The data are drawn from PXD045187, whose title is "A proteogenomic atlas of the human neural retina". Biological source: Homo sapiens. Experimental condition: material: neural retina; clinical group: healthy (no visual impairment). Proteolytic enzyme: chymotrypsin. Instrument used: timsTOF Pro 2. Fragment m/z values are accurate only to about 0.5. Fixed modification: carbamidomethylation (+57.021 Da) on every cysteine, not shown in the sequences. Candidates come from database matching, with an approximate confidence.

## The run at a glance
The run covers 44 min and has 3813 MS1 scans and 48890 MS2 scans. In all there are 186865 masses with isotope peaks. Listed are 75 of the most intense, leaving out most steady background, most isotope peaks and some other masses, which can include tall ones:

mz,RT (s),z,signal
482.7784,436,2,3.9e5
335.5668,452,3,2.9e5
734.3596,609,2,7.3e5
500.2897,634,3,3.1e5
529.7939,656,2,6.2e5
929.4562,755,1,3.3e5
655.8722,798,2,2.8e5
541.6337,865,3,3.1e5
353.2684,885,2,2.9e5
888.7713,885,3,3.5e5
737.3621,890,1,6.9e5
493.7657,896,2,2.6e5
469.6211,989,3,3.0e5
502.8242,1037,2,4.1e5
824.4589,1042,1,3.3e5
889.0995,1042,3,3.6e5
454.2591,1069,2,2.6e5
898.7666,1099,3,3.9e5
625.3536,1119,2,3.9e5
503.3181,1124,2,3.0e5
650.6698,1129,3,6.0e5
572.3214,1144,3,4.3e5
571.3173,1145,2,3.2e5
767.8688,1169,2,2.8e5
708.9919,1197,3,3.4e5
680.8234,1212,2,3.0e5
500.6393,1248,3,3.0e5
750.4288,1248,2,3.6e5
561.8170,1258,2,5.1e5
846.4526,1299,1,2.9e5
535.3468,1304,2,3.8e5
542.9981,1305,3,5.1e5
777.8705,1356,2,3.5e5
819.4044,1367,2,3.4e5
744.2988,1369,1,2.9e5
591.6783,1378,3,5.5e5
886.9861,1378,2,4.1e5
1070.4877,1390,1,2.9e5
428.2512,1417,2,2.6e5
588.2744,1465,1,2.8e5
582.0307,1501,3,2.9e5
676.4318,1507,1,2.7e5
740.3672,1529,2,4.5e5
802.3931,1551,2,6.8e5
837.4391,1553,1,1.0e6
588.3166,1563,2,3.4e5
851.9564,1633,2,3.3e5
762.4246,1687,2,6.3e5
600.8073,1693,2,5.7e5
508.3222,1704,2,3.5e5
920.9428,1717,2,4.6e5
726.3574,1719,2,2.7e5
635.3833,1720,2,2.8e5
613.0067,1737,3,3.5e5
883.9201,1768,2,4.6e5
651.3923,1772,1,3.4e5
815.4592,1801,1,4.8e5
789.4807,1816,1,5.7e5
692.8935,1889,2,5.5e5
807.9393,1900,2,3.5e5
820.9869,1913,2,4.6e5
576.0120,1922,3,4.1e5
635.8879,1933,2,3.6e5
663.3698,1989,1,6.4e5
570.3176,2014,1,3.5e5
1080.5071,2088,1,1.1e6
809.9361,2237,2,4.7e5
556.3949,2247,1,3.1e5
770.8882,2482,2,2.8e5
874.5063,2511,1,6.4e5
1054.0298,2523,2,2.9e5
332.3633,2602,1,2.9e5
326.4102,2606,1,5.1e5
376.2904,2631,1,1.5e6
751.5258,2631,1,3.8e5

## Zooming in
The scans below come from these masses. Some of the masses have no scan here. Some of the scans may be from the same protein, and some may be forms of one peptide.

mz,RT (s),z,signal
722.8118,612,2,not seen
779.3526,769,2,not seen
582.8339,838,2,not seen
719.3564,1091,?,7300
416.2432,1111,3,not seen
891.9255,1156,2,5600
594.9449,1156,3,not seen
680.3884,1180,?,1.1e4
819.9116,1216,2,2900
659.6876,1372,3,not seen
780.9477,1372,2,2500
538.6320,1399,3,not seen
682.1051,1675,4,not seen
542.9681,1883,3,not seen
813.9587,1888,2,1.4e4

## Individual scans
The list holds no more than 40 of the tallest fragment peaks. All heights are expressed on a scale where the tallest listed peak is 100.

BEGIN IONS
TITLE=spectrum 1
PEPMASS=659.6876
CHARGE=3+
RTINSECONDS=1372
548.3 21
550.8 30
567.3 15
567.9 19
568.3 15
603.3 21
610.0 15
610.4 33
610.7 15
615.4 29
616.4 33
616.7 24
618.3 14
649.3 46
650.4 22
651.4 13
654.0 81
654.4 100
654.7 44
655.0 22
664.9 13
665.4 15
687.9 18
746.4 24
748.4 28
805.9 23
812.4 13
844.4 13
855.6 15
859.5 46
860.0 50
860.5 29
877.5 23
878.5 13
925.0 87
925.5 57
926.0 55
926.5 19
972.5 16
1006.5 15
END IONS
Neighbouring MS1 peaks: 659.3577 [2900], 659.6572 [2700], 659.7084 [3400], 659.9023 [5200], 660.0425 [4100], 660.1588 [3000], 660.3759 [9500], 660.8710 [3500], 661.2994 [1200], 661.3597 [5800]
First choice: KMEVDQLKKEVTLERM
Confidence in the match: 99%
Source protein: Guanine nucleotide-binding protein G(T) subunit gamma-T1 (GNGT1, P63211)
Fragment assignments: 925.0 = y15++; 654.0 = prec-H2O+++; 649.3 = y5; 859.5 = y14++; 610.4 = b15+++; 550.8 = b9++; 748.4 = y6; 877.5 = y7; 650.4 = y5 iso1; 603.3 = b5; 548.3 = y4; 687.9 = y11++; 972.5 = b8; 567.3 = y9++; 664.9 = b11++; 878.5 = y7 iso1; 844.4 = b7

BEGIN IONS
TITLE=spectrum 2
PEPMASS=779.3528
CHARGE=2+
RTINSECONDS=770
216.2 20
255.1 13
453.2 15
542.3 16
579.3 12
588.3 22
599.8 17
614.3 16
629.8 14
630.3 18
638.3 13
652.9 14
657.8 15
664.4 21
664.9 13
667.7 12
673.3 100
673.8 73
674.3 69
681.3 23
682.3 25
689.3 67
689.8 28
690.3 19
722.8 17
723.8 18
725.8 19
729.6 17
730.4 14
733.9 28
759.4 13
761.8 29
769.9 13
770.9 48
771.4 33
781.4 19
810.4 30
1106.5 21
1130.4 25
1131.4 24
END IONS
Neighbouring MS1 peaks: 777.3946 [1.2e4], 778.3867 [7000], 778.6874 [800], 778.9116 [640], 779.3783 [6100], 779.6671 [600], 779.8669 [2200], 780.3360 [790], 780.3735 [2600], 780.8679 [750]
First choice: LVSKCCEEVRDY
Confidence in the match: 99%
Source protein: Guanine nucleotide-binding protein G(T) subunit gamma-T1 (GNGT1, P63211)
Fragment assignments: 673.3 = y10++; 810.4 = y6; 1130.4 = y8; 681.3 = y5; 588.3 = b5; 664.4 = y5-NH3 or y10-H2O++; 722.8 = y11++; 453.2 = y3; 629.8 = y9++

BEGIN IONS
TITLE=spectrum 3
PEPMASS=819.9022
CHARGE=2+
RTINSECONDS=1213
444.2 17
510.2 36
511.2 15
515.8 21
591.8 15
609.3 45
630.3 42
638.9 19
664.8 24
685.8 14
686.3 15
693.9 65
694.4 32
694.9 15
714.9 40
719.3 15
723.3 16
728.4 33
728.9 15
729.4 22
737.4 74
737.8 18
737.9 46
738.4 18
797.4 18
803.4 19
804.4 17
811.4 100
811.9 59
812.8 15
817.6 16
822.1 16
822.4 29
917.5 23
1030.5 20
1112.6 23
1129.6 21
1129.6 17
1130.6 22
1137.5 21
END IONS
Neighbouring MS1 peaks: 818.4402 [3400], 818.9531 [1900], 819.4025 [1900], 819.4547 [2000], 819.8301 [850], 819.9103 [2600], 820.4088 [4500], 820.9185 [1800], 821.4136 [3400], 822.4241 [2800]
First choice: LETSAKNATNVEQSF
Confidence in the match: 99%
Source protein: Ras-related protein Rab-1A (RAB1A, P62820)
Fragment assignments: 737.4 = b14++; 693.9 = b13++; 609.3 = y5; 630.3 = b6; 510.2 = y4; 1112.6 = b11-NH3; 515.8 = b10++; 1137.5 = y10; 1129.6 = b11; 1030.5 = b10; 797.4 = b8-H2O; 723.3 = y6; 511.2 = y4 iso1

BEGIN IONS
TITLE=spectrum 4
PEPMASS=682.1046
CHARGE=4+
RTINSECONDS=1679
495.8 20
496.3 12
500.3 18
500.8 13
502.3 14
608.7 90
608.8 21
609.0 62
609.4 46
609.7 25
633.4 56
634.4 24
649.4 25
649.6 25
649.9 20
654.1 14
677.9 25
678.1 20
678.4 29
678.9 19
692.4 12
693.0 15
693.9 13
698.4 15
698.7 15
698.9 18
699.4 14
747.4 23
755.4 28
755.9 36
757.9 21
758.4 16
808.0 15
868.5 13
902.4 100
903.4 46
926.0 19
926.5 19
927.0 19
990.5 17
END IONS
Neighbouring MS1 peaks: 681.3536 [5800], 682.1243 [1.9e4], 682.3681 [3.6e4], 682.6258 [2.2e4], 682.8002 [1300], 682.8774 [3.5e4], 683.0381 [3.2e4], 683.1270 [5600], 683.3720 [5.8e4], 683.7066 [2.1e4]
First choice: VEERSGEDPLVKGIPEDKNPFKEL
Confidence in the match: 90%
Source protein: Guanine nucleotide-binding protein G(T) subunit gamma-T1 (GNGT1, P63211)
Fragment assignments: 902.4 = b8; 608.7 = y16+++ or y10++; 633.4 = y5; 903.4 = b8 iso1; 755.4 = b14++; 677.9 = prec-H2O++++; 634.4 = y5 iso1; 747.4 = y6; 757.9 = y13++; 926.0 = b17++; 698.9 = b13++; 990.5 = y8; 868.5 = b16++

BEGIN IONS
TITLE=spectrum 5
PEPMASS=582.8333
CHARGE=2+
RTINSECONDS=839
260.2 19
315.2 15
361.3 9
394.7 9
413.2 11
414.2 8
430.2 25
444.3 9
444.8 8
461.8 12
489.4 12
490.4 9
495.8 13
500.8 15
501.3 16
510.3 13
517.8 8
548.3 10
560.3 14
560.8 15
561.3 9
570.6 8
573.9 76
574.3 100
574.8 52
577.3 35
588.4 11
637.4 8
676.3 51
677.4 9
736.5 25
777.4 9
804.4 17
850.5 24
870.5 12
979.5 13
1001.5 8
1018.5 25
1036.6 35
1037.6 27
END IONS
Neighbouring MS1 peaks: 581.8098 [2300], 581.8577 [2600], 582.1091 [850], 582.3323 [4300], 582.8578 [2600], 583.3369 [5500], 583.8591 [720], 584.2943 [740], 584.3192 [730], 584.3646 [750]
First choice: KGEDFVKTLK
Confidence in the match: 90%
Source protein: Malate dehydrogenase, mitochondrial (MDH2, P40926)
Fragment assignments: 573.9 = prec-H2O++; 676.3 = b6; 577.3 = b5; 1036.6 = y9; 1037.6 = y9 iso1; 430.2 = b4; 1018.5 = b9; 850.5 = y7; 260.2 = y2; 804.4 = b7; 315.2 = b3; 560.3 = b5-NH3; 979.5 = y8; 489.4 = y4; 413.2 = b4-NH3; 588.4 = y5; 361.3 = y3; 677.4 = b6 iso1; 1001.5 = b9-NH3

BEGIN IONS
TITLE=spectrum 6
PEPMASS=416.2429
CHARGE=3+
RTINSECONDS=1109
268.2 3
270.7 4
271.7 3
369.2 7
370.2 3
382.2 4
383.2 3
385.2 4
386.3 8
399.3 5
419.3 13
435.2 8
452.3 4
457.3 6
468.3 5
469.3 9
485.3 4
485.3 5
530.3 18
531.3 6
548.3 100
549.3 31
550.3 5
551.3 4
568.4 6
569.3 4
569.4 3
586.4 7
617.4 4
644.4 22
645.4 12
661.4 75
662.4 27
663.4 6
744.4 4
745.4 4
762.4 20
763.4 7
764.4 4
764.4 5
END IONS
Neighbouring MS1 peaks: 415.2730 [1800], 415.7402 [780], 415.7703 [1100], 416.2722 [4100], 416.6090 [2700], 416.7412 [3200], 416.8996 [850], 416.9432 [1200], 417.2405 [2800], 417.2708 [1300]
First choice: KKEVTLERML
Confidence in the match: 99%
Source protein: Guanine nucleotide-binding protein G(T) subunit gamma-T1 (GNGT1, P63211)
Fragment assignments: 548.3 = y4; 661.4 = y5; 549.3 = y4 iso1; 662.4 = y5 iso1; 644.4 = y5-NH3; 762.4 = y6; 530.3 = y4-H2O; 419.3 = y3; 386.3 = b3; 369.2 = b3-NH3; 586.4 = b5; 763.4 = y6 iso1; 568.4 = b5-H2O; 485.3 = b4; 468.3 = b4-NH3

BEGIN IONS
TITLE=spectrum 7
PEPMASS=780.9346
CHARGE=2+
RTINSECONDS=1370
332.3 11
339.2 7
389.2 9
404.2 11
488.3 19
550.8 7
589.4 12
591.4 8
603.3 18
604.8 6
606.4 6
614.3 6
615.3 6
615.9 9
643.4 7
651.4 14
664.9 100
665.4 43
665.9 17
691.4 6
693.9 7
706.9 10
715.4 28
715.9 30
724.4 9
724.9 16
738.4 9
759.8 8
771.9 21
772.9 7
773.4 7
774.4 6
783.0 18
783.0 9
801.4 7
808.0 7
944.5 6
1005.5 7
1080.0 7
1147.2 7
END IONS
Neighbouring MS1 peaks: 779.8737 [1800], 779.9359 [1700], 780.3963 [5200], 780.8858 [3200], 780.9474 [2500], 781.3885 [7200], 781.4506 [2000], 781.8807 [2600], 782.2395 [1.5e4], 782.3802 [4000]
Compared with scan 1, the neutral mass is about 416.19 Da lighter. Recurring here: scan 1's b5, b9++ and b11++. Shifted by that mass, divided by the ion's charge: that scan's y6 to 332.3 (y3 here), y14++ to 651.4 (y11++ here).
First choice: KMEVDQLKKEVTL
Confidence in the match: 99%
Source protein: Guanine nucleotide-binding protein G(T) subunit gamma-T1 (GNGT1, P63211)
Fragment assignments: 664.9 = b11++; 715.4 = b12++; 771.9 = prec-H2O++; 488.3 = b4; 603.3 = b5; 651.4 = y11++; 589.4 = y5; 332.3 = y3; 389.2 = b3; 550.8 = b9++; 615.3 = b10++; 944.5 = a8

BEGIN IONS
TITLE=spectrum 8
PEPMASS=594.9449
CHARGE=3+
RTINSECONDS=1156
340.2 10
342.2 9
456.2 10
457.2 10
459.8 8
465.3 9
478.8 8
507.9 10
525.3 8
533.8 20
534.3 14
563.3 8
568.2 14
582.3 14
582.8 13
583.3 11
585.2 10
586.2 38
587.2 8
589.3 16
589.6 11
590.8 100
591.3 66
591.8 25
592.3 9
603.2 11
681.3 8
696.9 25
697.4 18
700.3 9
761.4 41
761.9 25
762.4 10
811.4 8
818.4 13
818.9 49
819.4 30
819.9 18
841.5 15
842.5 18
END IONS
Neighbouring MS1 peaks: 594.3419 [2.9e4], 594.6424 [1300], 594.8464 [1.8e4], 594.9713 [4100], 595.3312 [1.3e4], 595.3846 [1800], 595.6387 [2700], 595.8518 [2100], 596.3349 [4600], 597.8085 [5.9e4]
First choice: THVKIFDPQNPDENE
Confidence in the match: 90%
Source protein: Crk-like protein (CRKL, P46109)
Fragment assignments: 590.8 = b10++; 761.4 = b13++; 586.2 = y5-NH3; 696.9 = b12++; 533.8 = b9++; 589.3 = prec-H2O+++; 841.5 = b7 or y14++; 818.4 = b14++; 603.2 = y5; 585.2 = y5-H2O; 700.3 = y6-NH3; 587.2 = y5-NH3 iso1

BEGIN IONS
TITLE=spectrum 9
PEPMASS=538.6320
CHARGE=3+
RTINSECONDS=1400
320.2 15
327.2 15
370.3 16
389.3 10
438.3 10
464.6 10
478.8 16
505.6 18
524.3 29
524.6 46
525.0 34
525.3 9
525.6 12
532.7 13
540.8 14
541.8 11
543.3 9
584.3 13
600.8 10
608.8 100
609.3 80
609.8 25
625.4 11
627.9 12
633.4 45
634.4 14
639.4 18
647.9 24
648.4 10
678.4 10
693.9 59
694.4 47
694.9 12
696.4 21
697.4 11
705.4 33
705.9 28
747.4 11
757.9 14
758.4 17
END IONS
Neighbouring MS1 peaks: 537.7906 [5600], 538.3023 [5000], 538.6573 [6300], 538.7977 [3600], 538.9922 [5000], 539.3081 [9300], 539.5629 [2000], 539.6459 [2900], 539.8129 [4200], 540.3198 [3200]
Relative to scan 4, this peptide measures about 1111.52 Da lighter. Recurring here: that scan's y5, y6 and y13++.
First choice: VKGIPEDKNPFKEL
Confidence in the match: 99%
Source protein: Guanine nucleotide-binding protein G(T) subunit gamma-T1 (GNGT1, P63211)
Fragment assignments: 608.8 = y10++; 693.9 = y12++; 633.4 = y5; 370.3 = b7++ or a4; 757.9 = y13++; 634.4 = y5 iso1; 747.4 = y6; 389.3 = y3

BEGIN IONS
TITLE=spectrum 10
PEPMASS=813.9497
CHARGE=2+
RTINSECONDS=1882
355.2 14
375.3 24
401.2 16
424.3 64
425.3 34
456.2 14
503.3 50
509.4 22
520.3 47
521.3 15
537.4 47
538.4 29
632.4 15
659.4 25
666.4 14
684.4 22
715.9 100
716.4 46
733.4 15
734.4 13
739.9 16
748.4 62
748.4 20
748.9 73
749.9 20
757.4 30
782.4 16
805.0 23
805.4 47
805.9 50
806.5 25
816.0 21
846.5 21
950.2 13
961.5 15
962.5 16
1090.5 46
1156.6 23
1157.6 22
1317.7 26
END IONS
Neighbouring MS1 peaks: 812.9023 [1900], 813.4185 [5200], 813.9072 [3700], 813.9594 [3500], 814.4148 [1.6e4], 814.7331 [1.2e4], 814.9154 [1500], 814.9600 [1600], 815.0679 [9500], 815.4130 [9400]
First choice: PVINIEDLTEKDKL
Confidence in the match: 99%
Source protein: Guanine nucleotide-binding protein G(T) subunit gamma-T1 (GNGT1, P63211)
Fragment assignments: 715.9 = y12++; 424.3 = b4; 748.4 = b13++; 503.3 = y4; 520.3 = b5-NH3; 537.4 = b5; 1090.5 = y9; 1317.7 = y11; 659.4 = y11++; 375.3 = y3; 805.0 = prec-H2O++; 509.4 = a5; 684.4 = b12++; 846.5 = y7; 733.4 = y6; 632.4 = y5; 521.3 = b5-NH3 iso1; 961.5 = y8; 666.4 = b6

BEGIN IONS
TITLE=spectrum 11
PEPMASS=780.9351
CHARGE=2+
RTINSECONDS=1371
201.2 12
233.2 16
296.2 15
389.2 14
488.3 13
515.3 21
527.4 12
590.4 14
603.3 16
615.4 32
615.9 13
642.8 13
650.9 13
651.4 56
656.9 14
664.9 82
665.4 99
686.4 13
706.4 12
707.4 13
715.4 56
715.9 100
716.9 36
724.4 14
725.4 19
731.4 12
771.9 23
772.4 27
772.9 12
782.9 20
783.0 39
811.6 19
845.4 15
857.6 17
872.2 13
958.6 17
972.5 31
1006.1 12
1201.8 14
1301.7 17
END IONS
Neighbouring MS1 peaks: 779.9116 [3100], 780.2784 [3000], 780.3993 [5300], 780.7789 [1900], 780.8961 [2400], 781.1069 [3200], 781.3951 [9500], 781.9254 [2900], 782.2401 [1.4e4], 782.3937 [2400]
Same precursor as scan 7 and at about the same time. The peaks in common include scan 7's b3, b4, b5, b10++, b11++, b12++ and y11++.
First choice: KMEVDQLKKEVTL
Confidence in the match: 99%
Source protein: Guanine nucleotide-binding protein G(T) subunit gamma-T1 (GNGT1, P63211)
Fragment assignments: 664.9 = b11++; 651.4 = y11++; 715.4 = b12++; 615.4 = b10++; 972.5 = b8; 771.9 = prec-H2O++; 958.6 = y8; 1301.7 = y11; 233.2 = y2; 603.3 = b5; 389.2 = b3; 488.3 = b4; 731.4 = b6

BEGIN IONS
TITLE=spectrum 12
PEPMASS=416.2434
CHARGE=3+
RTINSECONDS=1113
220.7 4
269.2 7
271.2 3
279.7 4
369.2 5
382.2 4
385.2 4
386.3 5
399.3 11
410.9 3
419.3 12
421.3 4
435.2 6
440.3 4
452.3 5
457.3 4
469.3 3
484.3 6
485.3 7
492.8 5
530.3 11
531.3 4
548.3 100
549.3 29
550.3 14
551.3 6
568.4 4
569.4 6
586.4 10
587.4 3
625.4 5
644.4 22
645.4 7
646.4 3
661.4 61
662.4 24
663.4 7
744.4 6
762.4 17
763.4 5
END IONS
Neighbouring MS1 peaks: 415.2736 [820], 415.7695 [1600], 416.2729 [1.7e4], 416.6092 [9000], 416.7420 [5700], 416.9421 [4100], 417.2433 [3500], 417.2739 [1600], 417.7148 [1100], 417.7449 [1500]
Same precursor as scan 6 and at about the same time. The peaks in common include that scan's b3, b4, b5, y3, y4, y5 and y6.
First choice: KKEVTLERML
Confidence in the match: 99%
Source protein: Guanine nucleotide-binding protein G(T) subunit gamma-T1 (GNGT1, P63211)
Fragment assignments: 548.3 = y4; 661.4 = y5; 549.3 = y4 iso1; 662.4 = y5 iso1; 644.4 = y5-NH3; 762.4 = y6; 419.3 = y3; 530.3 = y4-H2O; 586.4 = b5; 485.3 = b4; 645.4 = y5-NH3 iso1; 569.4 = b5-NH3; 744.4 = y6-H2O; 386.3 = b3; 369.2 = b3-NH3; 492.8 = b8++; 763.4 = y6 iso1; 457.3 = a4; 568.4 = b5-H2O; 587.4 = b5 iso1

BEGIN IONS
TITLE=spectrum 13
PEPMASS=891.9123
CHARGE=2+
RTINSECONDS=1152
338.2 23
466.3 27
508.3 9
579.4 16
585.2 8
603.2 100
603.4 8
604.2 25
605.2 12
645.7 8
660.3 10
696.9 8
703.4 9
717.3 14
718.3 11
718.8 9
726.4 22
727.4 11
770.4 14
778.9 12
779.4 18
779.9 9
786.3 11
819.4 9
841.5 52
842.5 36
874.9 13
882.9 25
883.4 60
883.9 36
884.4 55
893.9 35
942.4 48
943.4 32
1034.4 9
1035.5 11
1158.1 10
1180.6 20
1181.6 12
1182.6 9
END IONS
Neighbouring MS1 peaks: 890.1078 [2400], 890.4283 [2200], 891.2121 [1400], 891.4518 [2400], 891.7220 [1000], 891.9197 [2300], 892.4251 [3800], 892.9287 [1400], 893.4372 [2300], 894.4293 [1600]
First choice: THVKIFDPQNPDENE
Confidence in the match: 99%
Source protein: Crk-like protein (CRKL, P46109)
Fragment assignments: 603.2 = y5; 883.4 = prec-H2O++; 841.5 = b7; 942.4 = y8; 842.5 = b7 iso1; 883.9 = prec-NH3++; 943.4 = y8 iso1; 466.3 = b4; 338.2 = b3; 726.4 = b6; 1180.6 = b10; 579.4 = b5; 717.3 = y6; 1181.6 = b10 iso1; 727.4 = b6 iso1; 585.2 = y5-H2O; 696.9 = b12++

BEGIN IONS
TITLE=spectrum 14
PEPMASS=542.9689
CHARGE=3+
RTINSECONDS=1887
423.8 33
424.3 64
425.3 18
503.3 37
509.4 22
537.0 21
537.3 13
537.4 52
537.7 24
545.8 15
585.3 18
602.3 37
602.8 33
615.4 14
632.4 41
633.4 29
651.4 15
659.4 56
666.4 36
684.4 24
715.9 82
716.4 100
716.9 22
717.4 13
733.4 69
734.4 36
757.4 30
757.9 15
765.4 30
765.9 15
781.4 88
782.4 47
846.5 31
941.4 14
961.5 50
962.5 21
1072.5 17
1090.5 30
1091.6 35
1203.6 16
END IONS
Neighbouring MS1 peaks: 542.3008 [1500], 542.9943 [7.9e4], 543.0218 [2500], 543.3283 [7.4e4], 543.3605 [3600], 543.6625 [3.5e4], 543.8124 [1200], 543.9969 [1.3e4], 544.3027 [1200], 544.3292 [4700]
Same neutral mass as scan 10, in a different charge state and at about the same time. Shared peaks include scan 10's y4, y5, y6, y7, y8, y9, y11++ and y12++.
First choice: PVINIEDLTEKDKL
Confidence in the match: 99%
Source protein: Guanine nucleotide-binding protein G(T) subunit gamma-T1 (GNGT1, P63211)
Fragment assignments: 781.4 = b7; 715.9 = y12++; 733.4 = y6; 424.3 = b4; 659.4 = y11++; 537.4 = b5; 961.5 = y8; 782.4 = b7 iso1; 632.4 = y5; 503.3 = y4; 602.3 = y10++; 734.4 = y6 iso1; 666.4 = b6; 423.8 = y7++; 846.5 = y7; 765.4 = y13++; 1090.5 = y9; 684.4 = b12++; 509.4 = a5; 962.5 = y8 iso1; 425.3 = b4 iso1; 1072.5 = y9-H2O; 1203.6 = y10; 545.8 = y9++; 615.4 = y5-NH3

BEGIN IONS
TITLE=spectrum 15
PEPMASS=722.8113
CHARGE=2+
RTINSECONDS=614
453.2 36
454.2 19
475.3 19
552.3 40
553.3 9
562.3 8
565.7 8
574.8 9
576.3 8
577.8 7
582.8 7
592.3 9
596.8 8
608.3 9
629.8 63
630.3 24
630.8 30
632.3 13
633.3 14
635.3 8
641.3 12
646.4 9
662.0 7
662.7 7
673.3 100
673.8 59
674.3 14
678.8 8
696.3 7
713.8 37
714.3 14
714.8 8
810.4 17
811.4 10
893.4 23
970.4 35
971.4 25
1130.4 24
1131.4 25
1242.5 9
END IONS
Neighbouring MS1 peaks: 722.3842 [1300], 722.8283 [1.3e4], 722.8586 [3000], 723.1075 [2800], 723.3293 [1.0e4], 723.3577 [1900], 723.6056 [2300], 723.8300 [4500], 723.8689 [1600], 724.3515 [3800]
Relative to scan 2, the neutral mass is about 113.08 Da lighter. Shared peaks include that scan's y3, y6, y8, y9++ and y10++. Moved by the same mass: scan 2's b5 to 475.3 (b4 here).
First choice: VSKCCEEVRDY
Confidence in the match: 99%
Source protein: Guanine nucleotide-binding protein G(T) subunit gamma-T1 (GNGT1, P63211)
Fragment assignments: 673.3 = y10++; 629.8 = y9++; 552.3 = y4; 713.8 = prec-H2O++; 453.2 = y3; 970.4 = y7; 971.4 = y7 iso1; 1131.4 = b9-NH3; 1130.4 = y8; 893.4 = b7; 475.3 = b4; 810.4 = y6; 632.3 = b10++; 811.4 = y6 iso1; 553.3 = y4 iso1; 574.8 = b9++; 635.3 = b5

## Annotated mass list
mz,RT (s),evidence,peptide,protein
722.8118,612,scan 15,VSKCCEEVRDY,GNGT1
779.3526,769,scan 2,LVSKCCEEVRDY,GNGT1
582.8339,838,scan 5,KGEDFVKTLK,MDH2
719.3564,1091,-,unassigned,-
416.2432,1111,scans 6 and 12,KKEVTLERML,GNGT1
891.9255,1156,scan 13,THVKIFDPQNPDENE,CRKL
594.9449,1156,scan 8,THVKIFDPQNPDENE,CRKL
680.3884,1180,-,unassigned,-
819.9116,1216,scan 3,LETSAKNATNVEQSF,RAB1A
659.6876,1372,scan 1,KMEVDQLKKEVTLERM,GNGT1
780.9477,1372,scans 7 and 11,KMEVDQLKKEVTL,GNGT1
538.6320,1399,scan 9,VKGIPEDKNPFKEL,GNGT1
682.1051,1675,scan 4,VEERSGEDPLVKGIPEDKNPFKEL,GNGT1
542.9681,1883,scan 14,PVINIEDLTEKDKL,GNGT1
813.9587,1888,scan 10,PVINIEDLTEKDKL,GNGT1

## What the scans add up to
- Scans 1, 2, 4, 6, 7, 9, 10, 11, 12, 14 and 15: 8 peptides of Guanine nucleotide-binding protein G(T) subunit gamma-T1 (GNGT1, P63211). These scans cover residues 2-67 of its 74 residues.